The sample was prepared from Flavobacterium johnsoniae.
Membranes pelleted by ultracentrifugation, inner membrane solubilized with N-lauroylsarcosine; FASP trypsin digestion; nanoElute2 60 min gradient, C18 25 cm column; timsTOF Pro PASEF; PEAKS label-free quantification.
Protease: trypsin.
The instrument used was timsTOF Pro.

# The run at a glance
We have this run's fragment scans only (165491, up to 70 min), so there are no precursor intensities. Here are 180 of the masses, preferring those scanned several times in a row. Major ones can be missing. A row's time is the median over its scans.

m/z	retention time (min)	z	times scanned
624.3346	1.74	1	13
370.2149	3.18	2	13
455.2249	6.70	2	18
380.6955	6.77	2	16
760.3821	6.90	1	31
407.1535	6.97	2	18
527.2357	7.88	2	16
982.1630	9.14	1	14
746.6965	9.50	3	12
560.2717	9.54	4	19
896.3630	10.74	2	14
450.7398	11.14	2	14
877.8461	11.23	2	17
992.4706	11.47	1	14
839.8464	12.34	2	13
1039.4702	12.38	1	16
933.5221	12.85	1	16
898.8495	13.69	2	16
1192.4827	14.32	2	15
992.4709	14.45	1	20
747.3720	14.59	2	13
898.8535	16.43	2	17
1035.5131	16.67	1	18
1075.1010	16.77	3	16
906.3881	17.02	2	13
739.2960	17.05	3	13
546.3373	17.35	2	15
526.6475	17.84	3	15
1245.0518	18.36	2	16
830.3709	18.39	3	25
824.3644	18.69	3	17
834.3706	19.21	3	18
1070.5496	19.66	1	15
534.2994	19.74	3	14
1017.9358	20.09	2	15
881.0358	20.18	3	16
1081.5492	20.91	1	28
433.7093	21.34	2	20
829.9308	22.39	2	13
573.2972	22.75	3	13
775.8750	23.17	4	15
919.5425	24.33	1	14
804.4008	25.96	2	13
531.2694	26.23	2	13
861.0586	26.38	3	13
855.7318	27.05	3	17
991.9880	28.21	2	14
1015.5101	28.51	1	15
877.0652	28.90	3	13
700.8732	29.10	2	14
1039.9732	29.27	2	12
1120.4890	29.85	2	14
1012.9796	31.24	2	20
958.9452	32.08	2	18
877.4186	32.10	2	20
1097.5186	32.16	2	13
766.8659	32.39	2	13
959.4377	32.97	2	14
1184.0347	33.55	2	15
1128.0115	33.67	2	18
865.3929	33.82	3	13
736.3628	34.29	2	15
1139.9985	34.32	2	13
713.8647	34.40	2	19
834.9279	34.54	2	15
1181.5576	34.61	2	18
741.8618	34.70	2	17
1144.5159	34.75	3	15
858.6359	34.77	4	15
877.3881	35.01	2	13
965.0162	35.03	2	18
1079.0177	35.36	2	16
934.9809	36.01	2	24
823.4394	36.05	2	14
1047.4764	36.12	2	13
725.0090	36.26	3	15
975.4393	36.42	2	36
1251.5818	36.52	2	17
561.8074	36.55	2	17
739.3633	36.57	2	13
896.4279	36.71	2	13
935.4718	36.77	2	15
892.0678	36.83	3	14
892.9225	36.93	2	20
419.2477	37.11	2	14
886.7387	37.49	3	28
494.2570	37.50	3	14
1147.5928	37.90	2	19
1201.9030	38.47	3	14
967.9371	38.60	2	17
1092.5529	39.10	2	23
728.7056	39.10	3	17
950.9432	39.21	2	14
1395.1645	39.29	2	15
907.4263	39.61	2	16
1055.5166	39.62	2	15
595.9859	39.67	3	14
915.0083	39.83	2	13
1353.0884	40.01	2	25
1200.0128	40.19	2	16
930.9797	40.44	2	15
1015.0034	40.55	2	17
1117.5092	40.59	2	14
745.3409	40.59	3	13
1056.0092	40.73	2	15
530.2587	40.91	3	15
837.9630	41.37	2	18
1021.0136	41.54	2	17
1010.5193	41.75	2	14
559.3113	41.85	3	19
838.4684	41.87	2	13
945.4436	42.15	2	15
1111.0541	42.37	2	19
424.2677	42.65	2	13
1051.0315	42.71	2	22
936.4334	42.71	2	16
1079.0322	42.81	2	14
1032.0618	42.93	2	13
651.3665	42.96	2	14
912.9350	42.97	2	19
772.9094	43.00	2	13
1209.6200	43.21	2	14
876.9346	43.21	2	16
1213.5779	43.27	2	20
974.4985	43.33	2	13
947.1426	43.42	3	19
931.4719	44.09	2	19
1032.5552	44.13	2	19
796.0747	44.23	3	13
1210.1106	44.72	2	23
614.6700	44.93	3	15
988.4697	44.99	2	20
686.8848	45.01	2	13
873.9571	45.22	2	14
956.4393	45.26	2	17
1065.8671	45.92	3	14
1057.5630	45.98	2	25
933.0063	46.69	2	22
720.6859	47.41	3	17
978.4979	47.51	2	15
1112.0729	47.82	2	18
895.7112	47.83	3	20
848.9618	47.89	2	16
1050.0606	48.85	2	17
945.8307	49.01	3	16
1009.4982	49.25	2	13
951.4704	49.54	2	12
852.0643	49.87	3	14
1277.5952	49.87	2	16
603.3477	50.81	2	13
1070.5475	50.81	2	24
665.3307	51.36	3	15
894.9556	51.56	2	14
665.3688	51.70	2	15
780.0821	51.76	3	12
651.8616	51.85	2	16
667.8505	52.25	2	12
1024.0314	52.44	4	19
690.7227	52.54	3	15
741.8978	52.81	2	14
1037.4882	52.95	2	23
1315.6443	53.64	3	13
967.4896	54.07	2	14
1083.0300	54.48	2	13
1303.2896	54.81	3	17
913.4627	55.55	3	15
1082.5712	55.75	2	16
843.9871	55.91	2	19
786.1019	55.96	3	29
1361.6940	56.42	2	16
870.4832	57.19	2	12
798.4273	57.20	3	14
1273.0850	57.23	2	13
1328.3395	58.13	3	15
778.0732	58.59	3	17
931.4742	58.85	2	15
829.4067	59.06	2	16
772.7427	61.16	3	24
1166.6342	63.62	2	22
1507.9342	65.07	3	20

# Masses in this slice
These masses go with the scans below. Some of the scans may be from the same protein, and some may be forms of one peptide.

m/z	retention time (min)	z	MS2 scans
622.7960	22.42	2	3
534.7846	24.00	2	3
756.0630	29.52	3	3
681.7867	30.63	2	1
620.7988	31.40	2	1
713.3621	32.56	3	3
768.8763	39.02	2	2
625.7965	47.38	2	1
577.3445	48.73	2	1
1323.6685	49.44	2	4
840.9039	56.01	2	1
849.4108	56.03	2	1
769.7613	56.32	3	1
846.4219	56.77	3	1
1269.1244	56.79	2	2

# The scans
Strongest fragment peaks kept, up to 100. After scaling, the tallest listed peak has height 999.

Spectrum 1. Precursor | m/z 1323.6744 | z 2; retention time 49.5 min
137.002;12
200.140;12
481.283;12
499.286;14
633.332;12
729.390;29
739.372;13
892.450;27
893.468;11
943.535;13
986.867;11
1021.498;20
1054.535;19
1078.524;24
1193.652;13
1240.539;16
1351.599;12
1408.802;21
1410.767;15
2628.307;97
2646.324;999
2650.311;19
Fragment ions: 729.39 -> y6, 892.45 -> y7, 1021.50 -> y8, 1078.52 -> y9, 499.29 -> b5, 1054.54 -> b10, 1408.80 -> b13, 481.28 -> b5-H2O, 739.37 -> b7-NH3, 2646.32 -> parent
Match: TNIAVQENALQILC[Carbamidomethyl]GEYPNTIER [probable]
Source protein: RND efflux system, outer membrane lipoprotein, NodT family (Fjoh_3226, A5FEY6)

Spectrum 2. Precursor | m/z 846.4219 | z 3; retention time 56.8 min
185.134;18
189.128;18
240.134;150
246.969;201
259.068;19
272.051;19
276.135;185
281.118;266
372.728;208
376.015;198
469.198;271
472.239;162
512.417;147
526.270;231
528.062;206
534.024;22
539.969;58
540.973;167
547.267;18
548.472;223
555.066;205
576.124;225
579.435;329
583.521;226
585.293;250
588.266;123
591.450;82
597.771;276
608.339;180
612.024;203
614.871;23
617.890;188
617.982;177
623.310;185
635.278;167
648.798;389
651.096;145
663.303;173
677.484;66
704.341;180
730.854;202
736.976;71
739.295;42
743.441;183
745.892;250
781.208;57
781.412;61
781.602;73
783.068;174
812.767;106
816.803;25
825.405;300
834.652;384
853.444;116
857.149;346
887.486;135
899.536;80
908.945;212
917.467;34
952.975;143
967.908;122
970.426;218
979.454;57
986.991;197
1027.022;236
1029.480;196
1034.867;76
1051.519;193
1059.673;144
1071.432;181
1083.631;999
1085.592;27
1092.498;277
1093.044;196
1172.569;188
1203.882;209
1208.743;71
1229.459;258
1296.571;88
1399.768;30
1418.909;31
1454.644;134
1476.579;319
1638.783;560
Fragment ions: 743.44 -> y7, 899.54 -> y9, 1083.63 -> y11, 745.89 -> y14++, 781.41 -> y15++, 585.29 -> b6, 1454.64 -> b13, 469.20 -> b5-NH3, 1029.48 -> b10-H2O
Match: SGNLNVDEFAFEMPSGVPASLLSR [probable]
Source protein: RND efflux system, outer membrane lipoprotein, NodT family (Fjoh_3226, A5FEY6)

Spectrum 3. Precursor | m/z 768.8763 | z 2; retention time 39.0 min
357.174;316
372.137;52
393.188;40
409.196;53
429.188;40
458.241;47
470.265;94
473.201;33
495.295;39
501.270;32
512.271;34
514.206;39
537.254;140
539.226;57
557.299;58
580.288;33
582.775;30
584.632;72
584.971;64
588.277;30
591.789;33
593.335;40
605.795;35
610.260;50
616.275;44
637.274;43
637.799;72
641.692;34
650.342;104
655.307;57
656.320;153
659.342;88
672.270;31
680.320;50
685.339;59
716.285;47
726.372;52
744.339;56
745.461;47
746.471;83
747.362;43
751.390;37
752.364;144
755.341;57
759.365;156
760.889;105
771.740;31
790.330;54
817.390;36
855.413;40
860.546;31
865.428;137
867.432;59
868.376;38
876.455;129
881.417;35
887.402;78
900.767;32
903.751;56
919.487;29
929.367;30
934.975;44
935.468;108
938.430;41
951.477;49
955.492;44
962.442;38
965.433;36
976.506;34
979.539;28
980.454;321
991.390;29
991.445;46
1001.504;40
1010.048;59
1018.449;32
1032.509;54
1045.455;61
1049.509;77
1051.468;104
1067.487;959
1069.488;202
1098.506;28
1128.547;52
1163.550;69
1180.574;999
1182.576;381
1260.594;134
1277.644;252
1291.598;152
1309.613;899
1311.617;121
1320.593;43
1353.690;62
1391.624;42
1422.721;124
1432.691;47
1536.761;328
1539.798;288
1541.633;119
Fragment ions: 409.20 -> y3, 537.25 -> y4, 650.34 -> y5, 751.39 -> y6, 865.43 -> y7, 980.45 -> y8, 1067.49 -> y9, 1180.57 -> y10, 1309.61 -> y11, 655.31 -> y11++, 1422.72 -> y12, 357.17 -> b3, 470.27 -> b4, 557.30 -> b5, 887.40 -> b8, 1128.55 -> b10, 962.44 -> y8-H2O, 1163.55 -> y10-NH3, 1291.60 -> y11-H2O
Match: NIELSDNTLQMMK [confident]
Source protein: RND efflux system, outer membrane lipoprotein, NodT family (Fjoh_3226, A5FEY6)

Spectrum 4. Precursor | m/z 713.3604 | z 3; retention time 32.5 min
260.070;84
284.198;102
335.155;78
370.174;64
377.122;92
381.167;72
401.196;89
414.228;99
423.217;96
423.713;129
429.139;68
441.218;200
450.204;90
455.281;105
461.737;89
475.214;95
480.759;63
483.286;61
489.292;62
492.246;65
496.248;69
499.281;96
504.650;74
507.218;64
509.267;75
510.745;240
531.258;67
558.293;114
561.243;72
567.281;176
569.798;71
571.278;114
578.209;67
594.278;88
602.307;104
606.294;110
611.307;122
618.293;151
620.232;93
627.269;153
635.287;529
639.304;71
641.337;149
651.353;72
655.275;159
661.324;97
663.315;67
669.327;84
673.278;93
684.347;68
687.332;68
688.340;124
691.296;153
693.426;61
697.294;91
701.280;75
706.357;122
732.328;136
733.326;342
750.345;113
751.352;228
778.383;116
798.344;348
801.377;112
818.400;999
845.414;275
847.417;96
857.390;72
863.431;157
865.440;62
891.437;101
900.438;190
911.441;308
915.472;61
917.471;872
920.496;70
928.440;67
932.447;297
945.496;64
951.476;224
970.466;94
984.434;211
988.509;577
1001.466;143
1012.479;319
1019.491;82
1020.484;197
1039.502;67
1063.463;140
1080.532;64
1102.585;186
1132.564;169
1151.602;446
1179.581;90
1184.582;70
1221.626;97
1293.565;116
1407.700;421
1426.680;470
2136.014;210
Fragment ions: 818.40 -> y7, 917.47 -> y8, 988.51 -> y9, 606.29 -> b5, 663.32 -> b6, 750.35 -> b7, 863.43 -> b8, 1221.63 -> b12, 558.29 -> y5-H2O, 687.33 -> y6-NH3, 801.38 -> y7-NH3, 401.20 -> y7-NH3++, 900.44 -> y8-NH3, 732.33 -> b7-H2O, 733.33 -> b7-NH3, 845.41 -> b8-H2O, 932.45 -> b9-H2O, 1019.49 -> b10-H2O, 1020.48 -> b10-NH3, 1132.56 -> b11-H2O, 284.20 -> LAV internal
Match: LQYNSGSISSLAVNQTEAQK [probable]
Source protein: RND efflux system, outer membrane lipoprotein, NodT family (Fjoh_3226, A5FEY6)

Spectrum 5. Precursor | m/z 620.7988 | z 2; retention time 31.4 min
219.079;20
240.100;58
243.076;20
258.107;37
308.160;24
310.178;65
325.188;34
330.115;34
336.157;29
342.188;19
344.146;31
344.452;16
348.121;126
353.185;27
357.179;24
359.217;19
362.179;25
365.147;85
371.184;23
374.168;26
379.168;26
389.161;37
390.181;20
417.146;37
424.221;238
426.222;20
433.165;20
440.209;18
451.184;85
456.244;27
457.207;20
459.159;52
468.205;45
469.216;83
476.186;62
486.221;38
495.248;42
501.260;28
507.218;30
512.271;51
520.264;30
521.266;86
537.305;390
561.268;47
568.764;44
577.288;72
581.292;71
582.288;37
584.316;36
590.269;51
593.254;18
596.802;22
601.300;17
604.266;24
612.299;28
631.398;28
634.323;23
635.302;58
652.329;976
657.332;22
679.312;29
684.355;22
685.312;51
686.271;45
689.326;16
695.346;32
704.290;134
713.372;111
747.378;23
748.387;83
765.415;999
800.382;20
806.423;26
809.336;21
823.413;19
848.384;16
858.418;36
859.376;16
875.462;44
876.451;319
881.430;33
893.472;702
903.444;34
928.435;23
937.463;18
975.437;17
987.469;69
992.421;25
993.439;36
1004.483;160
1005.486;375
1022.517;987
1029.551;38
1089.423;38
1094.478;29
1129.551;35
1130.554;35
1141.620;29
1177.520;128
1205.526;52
Fragment ions: 310.18 -> y2, 424.22 -> y3, 537.31 -> y4, 652.33 -> y5, 765.42 -> y6, 893.47 -> y7, 1022.52 -> y8, 577.29 -> y9++, 219.08 -> b2, 348.12 -> b3, 476.19 -> b4, 704.29 -> b6, 1094.48 -> b9, 634.32 -> y5-H2O, 635.30 -> y5-NH3, 748.39 -> y6-NH3, 875.46 -> y7-H2O, 876.45 -> y7-NH3, 1005.49 -> y8-NH3, 568.76 -> y9-NH3++, 330.12 -> b3-H2O, 459.16 -> b4-NH3, 686.27 -> b6-H2O, 240.10 -> EQ-H2O internal, 258.11 -> EQ internal, 357.18 -> QLD internal, 456.24 -> LDLN internal, 486.22 -> EQLD internal
Match: SMEQLDLNYK [confident]
Source protein: RND efflux system, outer membrane lipoprotein, NodT family (Fjoh_3226, A5FEY6)

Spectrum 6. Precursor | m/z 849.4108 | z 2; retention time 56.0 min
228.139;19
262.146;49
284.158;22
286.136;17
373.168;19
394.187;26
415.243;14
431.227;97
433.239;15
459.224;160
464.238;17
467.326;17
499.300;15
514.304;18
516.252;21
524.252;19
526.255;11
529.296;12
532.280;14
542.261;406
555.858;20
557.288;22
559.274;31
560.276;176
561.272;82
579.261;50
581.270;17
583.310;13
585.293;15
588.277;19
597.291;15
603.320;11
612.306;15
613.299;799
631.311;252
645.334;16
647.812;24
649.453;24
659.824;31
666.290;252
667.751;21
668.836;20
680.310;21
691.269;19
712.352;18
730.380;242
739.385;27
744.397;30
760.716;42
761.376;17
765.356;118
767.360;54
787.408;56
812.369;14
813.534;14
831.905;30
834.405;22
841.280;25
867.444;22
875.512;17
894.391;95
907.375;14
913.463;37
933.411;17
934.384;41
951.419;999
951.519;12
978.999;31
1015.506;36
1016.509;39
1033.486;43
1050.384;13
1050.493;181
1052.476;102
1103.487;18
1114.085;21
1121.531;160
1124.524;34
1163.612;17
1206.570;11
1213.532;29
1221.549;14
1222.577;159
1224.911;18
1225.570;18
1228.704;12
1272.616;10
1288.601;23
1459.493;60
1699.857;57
Fragment ions: 262.15 -> y2, 579.26 -> y5, 666.29 -> y6, 765.36 -> y7, 894.39 -> y8, 951.42 -> y9, 1050.49 -> y10, 1121.53 -> y11, 561.27 -> y11++, 1222.58 -> y12, 933.41 -> y9-H2O, 934.38 -> y9-NH3, 659.82 -> y13-NH3++, 459.22 -> b4-NH3, 560.28 -> b5-NH3, 631.31 -> b6-NH3, 730.38 -> b7-NH3, 787.41 -> b8-NH3, 1015.51 -> b10-NH3, 1288.60 -> b13-NH3, 1016.51 -> b10-NH3 iso1
Match: QSFITAVGEVSDAMSR [confident]
Source protein: RND efflux system, outer membrane lipoprotein, NodT family (Fjoh_3226, A5FEY6)

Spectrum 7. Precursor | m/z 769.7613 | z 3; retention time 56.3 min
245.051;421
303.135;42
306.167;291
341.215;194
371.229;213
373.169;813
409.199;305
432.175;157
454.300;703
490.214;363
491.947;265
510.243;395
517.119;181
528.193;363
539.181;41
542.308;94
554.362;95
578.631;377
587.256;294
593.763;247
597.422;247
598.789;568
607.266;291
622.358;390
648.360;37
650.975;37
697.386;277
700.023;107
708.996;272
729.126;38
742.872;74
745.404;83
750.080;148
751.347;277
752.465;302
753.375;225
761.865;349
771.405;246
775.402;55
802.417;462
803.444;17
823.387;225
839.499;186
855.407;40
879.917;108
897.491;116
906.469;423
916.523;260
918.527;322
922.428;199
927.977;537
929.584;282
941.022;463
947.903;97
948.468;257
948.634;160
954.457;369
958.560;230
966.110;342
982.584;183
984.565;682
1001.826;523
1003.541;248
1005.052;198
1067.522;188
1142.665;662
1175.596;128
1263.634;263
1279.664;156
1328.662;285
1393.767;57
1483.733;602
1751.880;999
Fragment ions: 745.40 -> y6, 802.42 -> y7, 454.30 -> b4, 752.47 -> b7, 839.50 -> b8, 1279.66 -> b11, 371.23 -> y3-NH3, 897.49 -> y8-H2O
Match: IIVQVAQSYYNLLGLDEQLK [probable]
Source protein: RND efflux system, outer membrane lipoprotein, NodT family (Fjoh_3226, A5FEY6)

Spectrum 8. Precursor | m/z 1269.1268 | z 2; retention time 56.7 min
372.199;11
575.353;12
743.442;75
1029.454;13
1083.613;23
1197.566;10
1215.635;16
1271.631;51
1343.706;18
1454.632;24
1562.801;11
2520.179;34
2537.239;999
The same neutral mass as scan 2, in a different charge state and at about the same time. Recurring here: that scan's b13, y7 and y11.
Fragment ions: 575.35 -> y5, 743.44 -> y7, 1083.61 -> y11, 1343.71 -> y13, 1454.63 -> b13, 1029.45 -> b10-H2O, 2537.24 -> parent
Match: SGNLNVDEFAFEMPSGVPASLLSR [possible]
Source protein: RND efflux system, outer membrane lipoprotein, NodT family (Fjoh_3226, A5FEY6), if the peptide is right

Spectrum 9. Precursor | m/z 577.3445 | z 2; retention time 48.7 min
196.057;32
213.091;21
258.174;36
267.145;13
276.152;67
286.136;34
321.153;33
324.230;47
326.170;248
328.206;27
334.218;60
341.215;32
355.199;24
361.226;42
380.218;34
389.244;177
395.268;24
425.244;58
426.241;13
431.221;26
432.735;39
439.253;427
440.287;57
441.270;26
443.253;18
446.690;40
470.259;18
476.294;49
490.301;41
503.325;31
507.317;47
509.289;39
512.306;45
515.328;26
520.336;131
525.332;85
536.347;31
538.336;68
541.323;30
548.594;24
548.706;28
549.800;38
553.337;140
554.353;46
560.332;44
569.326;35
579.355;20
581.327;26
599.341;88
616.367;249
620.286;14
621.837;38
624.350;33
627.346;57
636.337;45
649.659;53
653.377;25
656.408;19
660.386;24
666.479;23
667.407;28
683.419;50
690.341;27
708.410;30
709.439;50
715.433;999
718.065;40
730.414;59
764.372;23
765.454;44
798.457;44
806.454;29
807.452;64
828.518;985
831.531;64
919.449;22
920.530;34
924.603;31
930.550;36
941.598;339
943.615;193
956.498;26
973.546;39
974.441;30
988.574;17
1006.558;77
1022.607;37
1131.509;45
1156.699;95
Fragment ions: 276.15 -> y2, 389.24 -> y3, 616.37 -> y5, 715.43 -> y6, 828.52 -> y7, 941.60 -> y8, 213.09 -> b2, 326.17 -> b3, 439.25 -> b4, 765.45 -> b7, 599.34 -> y5-NH3, 324.23 -> PLL internal, 341.22 -> NLI internal, 440.29 -> LLVN internal, 470.26 -> NLIE internal
Match: DPLLVNLIEK [confident]
Source protein: RND efflux system, outer membrane lipoprotein, NodT family (Fjoh_3226, A5FEY6)

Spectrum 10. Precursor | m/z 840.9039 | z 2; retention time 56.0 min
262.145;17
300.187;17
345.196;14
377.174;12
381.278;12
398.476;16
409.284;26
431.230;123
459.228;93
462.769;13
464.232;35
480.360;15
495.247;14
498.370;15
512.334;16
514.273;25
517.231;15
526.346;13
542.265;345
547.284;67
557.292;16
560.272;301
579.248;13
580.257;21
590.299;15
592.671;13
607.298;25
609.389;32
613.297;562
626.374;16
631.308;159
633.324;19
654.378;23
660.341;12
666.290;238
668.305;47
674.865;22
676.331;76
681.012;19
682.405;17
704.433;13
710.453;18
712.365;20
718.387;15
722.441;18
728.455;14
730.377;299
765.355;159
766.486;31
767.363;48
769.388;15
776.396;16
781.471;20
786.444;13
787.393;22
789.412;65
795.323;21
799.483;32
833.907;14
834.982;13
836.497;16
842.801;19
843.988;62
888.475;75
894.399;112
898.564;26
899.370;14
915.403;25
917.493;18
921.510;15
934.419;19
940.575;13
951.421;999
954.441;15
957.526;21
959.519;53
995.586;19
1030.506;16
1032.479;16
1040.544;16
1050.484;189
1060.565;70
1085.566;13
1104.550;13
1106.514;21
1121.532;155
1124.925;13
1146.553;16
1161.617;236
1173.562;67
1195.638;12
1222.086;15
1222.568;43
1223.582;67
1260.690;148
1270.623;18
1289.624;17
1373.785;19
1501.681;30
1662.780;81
Against scan 6, this peptide measures about 17.01 Da lighter. Shared peaks include scan 6's y5, y6, y7, y8, y9, y10, y11 and y12.
Fragment ions: 464.23 -> y4, 579.25 -> y5, 666.29 -> y6, 765.36 -> y7, 894.40 -> y8, 951.42 -> y9, 1050.48 -> y10, 1121.53 -> y11, 1222.57 -> y12, 459.23 -> b4, 560.27 -> b5, 631.31 -> b6, 730.38 -> b7, 787.39 -> b8, 1032.48 -> y10-H2O, 517.23 -> y10-NH3++, 542.27 -> b5-H2O, 613.30 -> b6-H2O, 712.37 -> b7-H2O, 769.39 -> b8-H2O, 431.23 -> a4
Match: [Gln->pyro-Glu]-QSFITAVGEVSDAMSR [confident]
Source protein: RND efflux system, outer membrane lipoprotein, NodT family (Fjoh_3226, A5FEY6)

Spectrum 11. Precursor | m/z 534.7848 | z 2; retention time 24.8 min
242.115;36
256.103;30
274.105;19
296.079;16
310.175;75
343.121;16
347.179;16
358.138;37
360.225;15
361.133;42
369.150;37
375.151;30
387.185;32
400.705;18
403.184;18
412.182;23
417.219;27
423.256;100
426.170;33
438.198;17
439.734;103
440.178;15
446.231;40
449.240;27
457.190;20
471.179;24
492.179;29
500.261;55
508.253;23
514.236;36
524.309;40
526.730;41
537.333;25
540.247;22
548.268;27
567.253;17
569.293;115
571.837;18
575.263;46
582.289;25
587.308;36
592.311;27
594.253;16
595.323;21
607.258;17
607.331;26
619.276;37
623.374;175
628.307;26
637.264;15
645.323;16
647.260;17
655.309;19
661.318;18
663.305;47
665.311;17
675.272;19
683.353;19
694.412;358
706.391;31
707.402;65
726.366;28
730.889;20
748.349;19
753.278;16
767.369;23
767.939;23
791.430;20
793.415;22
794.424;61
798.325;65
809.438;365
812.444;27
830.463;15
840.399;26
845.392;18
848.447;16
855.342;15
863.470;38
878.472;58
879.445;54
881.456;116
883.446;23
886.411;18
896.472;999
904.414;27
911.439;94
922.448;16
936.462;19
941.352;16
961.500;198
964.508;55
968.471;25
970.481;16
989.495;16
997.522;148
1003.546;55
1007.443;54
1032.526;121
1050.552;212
Fragment ions: 310.18 -> y2, 423.26 -> y3, 623.37 -> y5, 694.41 -> y6, 809.44 -> y7, 896.47 -> y8, 997.52 -> y9, 375.15 -> b4, 922.45 -> b9, 791.43 -> y7-H2O, 879.45 -> y8-NH3, 439.73 -> y8-H2O++, 242.12 -> b3-H2O, 274.11 -> SDA internal, 361.13 -> SDAS internal, 387.19 -> DASL internal
Match: ATSDASLLYK [confident]
Source protein: RND efflux system, outer membrane lipoprotein, NodT family (Fjoh_3226, A5FEY6)

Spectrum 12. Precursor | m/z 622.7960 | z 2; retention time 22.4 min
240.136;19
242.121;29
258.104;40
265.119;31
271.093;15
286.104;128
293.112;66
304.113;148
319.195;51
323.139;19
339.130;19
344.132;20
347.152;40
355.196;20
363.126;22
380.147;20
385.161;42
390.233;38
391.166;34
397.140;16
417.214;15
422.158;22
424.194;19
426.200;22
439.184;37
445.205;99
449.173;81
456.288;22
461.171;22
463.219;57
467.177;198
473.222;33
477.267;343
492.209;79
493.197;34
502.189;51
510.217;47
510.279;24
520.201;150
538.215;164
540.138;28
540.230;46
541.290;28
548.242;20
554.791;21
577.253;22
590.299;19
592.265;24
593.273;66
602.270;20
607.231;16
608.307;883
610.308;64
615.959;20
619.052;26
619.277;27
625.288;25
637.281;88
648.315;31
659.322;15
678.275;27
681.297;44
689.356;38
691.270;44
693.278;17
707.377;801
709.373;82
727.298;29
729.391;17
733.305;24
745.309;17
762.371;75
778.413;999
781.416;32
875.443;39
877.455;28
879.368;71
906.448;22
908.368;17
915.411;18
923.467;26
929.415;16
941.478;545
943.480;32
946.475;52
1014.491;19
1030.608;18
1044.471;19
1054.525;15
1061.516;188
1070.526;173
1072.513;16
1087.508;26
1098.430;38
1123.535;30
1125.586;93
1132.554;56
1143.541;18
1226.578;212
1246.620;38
Fragment ions: 319.20 -> y3, 390.23 -> y4, 477.27 -> y5, 608.31 -> y6, 707.38 -> y7, 778.41 -> y8, 941.48 -> y9, 1070.53 -> y10, 304.11 -> b3, 467.18 -> b4, 538.22 -> b5, 637.28 -> b6, 590.30 -> y6-H2O, 689.36 -> y7-H2O, 923.47 -> y9-H2O, 286.10 -> b3-H2O, 449.17 -> b4-H2O, 520.20 -> b5-H2O, 619.28 -> b6-H2O, 439.18 -> a4, 510.22 -> a5, 265.12 -> EY-CO internal, 293.11 -> EY internal, 380.15 -> SEY internal, 391.17 -> MSAT internal, 463.22 -> EYAV internal
Match: SSEYAVMSATAK [confident]
Source protein: RND efflux system, outer membrane lipoprotein, NodT family (Fjoh_3226, A5FEY6)

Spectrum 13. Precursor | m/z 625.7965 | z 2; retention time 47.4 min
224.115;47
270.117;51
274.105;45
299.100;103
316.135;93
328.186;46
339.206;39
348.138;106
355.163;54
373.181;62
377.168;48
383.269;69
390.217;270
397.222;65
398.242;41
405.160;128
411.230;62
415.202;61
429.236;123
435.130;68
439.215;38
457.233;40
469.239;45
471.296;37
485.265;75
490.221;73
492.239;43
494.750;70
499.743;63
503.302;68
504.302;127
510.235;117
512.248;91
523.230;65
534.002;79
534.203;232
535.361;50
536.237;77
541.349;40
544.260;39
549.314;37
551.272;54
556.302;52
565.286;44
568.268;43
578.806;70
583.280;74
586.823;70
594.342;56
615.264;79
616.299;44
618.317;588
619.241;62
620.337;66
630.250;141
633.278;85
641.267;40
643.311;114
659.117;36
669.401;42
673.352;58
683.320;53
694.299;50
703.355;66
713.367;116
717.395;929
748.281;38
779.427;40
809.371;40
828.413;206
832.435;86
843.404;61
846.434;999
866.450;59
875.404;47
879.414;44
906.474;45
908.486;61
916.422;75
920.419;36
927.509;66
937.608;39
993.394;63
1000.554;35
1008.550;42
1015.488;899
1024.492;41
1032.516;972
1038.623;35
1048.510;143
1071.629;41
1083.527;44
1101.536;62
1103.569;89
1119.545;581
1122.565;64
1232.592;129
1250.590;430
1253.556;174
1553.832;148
Fragment ions: 390.22 -> y3, 503.30 -> y4, 618.32 -> y5, 717.40 -> y6, 846.43 -> y7, 1032.52 -> y8, 1119.55 -> y9, 405.16 -> b3, 534.20 -> b4, 633.28 -> b5, 373.18 -> y3-NH3, 828.41 -> y7-H2O, 415.20 -> y7-NH3++, 1015.49 -> y8-NH3, 1101.54 -> y9-H2O, 551.27 -> y9-H2O++, 615.26 -> b5-H2O, 377.17 -> a3, 1250.59 -> parent, 328.19 -> VDI internal, 457.23 -> EVDI internal
Match: MSWEVDIWGK [confident]
Source protein: RND efflux system, outer membrane lipoprotein, NodT family (Fjoh_3226, A5FEY6)

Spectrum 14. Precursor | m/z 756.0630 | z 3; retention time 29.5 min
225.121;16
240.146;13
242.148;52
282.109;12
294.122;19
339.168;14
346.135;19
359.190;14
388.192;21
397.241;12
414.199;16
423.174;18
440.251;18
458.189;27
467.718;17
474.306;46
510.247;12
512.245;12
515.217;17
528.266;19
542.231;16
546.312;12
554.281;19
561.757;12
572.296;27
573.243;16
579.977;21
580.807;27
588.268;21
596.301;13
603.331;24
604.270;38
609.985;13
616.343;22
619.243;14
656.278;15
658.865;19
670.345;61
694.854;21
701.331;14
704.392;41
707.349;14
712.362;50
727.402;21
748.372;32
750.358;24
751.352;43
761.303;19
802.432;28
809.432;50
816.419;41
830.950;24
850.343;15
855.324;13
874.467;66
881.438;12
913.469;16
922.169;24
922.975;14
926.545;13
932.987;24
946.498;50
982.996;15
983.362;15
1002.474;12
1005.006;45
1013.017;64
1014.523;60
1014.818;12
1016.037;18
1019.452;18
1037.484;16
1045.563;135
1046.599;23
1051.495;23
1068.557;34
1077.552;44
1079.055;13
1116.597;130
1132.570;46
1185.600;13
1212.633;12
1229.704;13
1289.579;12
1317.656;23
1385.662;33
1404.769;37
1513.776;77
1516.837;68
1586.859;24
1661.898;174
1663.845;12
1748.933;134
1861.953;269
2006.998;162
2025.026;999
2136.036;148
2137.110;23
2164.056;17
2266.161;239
Compared with scan 4, the neutral mass is about 128.11 Da heavier. Moved by the same mass: that scan's y7 to 946.50 (y8 here), y8 to 1045.56 (y9 here), y9 to 1116.60 (y10 here).
Fragment ions: 474.31 -> y4, 704.39 -> y6, 946.50 -> y8, 1045.56 -> y9, 1116.60 -> y10, 1229.70 -> y11, 658.87 -> y12++, 1516.84 -> y14, 802.43 -> y15++, 830.95 -> y16++, 874.47 -> y17++, 1861.95 -> y18, 2025.03 -> y19, 1013.02 -> y19++, 242.15 -> b2, 1037.48 -> b10, 1663.85 -> b16, 1586.86 -> y15-NH3, 922.98 -> y18-NH3++, 2007.00 -> y19-H2O, 2136.04 -> y20-NH3, 225.12 -> b2-NH3, 388.19 -> b3-NH3, 588.27 -> b5-H2O, 1132.57 -> b11-H2O, 2266.16 -> parent, 346.14 -> NSGS internal, 359.19 -> SSLA internal
Match: LQYNSGSISSLAVNQTEAQKK [confident]
Source protein: RND efflux system, outer membrane lipoprotein, NodT family (Fjoh_3226, A5FEY6)

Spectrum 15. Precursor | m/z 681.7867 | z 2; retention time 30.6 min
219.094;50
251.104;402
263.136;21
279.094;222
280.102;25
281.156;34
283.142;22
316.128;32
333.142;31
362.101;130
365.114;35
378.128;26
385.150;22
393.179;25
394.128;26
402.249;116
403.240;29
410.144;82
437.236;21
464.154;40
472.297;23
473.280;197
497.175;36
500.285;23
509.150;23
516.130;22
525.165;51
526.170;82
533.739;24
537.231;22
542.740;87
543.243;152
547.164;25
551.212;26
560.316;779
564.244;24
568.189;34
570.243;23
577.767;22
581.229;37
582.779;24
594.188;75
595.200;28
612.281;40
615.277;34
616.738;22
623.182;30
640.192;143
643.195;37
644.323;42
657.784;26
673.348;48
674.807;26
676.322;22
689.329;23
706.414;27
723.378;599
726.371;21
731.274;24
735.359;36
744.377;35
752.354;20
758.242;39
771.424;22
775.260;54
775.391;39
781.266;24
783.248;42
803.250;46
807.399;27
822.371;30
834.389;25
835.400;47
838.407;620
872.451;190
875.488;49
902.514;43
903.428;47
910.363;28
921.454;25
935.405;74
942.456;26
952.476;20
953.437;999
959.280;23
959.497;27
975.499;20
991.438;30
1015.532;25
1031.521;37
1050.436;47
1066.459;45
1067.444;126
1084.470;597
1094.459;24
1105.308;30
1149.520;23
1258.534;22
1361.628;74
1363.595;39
Fragment ions: 402.25 -> y3, 473.28 -> y4, 560.32 -> y5, 723.38 -> y6, 838.41 -> y7, 953.44 -> y8, 1084.47 -> y9, 542.74 -> y9++, 279.09 -> b2, 410.14 -> b3, 525.17 -> b4, 640.19 -> b5, 803.25 -> b6, 1066.46 -> y9-H2O, 1067.44 -> y9-NH3, 533.74 -> y9-H2O++, 615.28 -> y10-H2O++, 251.10 -> a2, 775.26 -> a6, 362.10 -> MDD internal
Match: DYMDDYSANLR [confident]
Source protein: RND efflux system, outer membrane lipoprotein, NodT family (Fjoh_3226, A5FEY6)

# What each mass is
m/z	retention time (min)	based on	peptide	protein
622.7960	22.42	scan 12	SSEYAVMSATAK	RND efflux system, outer membrane lipoprotein, NodT family (A5FEY6)
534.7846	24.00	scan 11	ATSDASLLYK	RND efflux system, outer membrane lipoprotein, NodT family (A5FEY6)
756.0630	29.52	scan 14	LQYNSGSISSLAVNQTEAQKK	RND efflux system, outer membrane lipoprotein, NodT family (A5FEY6)
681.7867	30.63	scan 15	DYMDDYSANLR	RND efflux system, outer membrane lipoprotein, NodT family (A5FEY6)
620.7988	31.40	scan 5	SMEQLDLNYK	RND efflux system, outer membrane lipoprotein, NodT family (A5FEY6)
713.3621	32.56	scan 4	LQYNSGSISSLAVNQTEAQK	RND efflux system, outer membrane lipoprotein, NodT family (A5FEY6)
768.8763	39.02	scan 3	NIELSDNTLQMMK	RND efflux system, outer membrane lipoprotein, NodT family (A5FEY6)
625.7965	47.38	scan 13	MSWEVDIWGK	RND efflux system, outer membrane lipoprotein, NodT family (A5FEY6)
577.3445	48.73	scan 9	DPLLVNLIEK	RND efflux system, outer membrane lipoprotein, NodT family (A5FEY6)
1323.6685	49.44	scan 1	TNIAVQENALQILC[Carbamidomethyl]GEYPNTIER	RND efflux system, outer membrane lipoprotein, NodT family (A5FEY6)
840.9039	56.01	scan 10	[Gln->pyro-Glu]-QSFITAVGEVSDAMSR	RND efflux system, outer membrane lipoprotein, NodT family (A5FEY6)
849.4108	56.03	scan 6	QSFITAVGEVSDAMSR	RND efflux system, outer membrane lipoprotein, NodT family (A5FEY6)
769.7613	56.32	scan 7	IIVQVAQSYYNLLGLDEQLK	RND efflux system, outer membrane lipoprotein, NodT family (A5FEY6)
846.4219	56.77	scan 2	SGNLNVDEFAFEMPSGVPASLLSR	RND efflux system, outer membrane lipoprotein, NodT family (A5FEY6)
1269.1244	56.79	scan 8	SGNLNVDEFAFEMPSGVPASLLSR (uncertain)	RND efflux system, outer membrane lipoprotein, NodT family (A5FEY6), if the peptide is right

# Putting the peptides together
- Scans 1, 2, 3, 4, 5, 6, 7, 9, 10, 11, 12, 13, 14 and 15: 13 peptides of RND efflux system, outer membrane lipoprotein, NodT family (Fjoh_3226, A5FEY6). These scans cover residues 58-67, 81-90, 128-148, 174-193, 198-231, 242-288, 294-305, 378-393 and 414-423 of its 469 residues. Scan 8 may belong here too.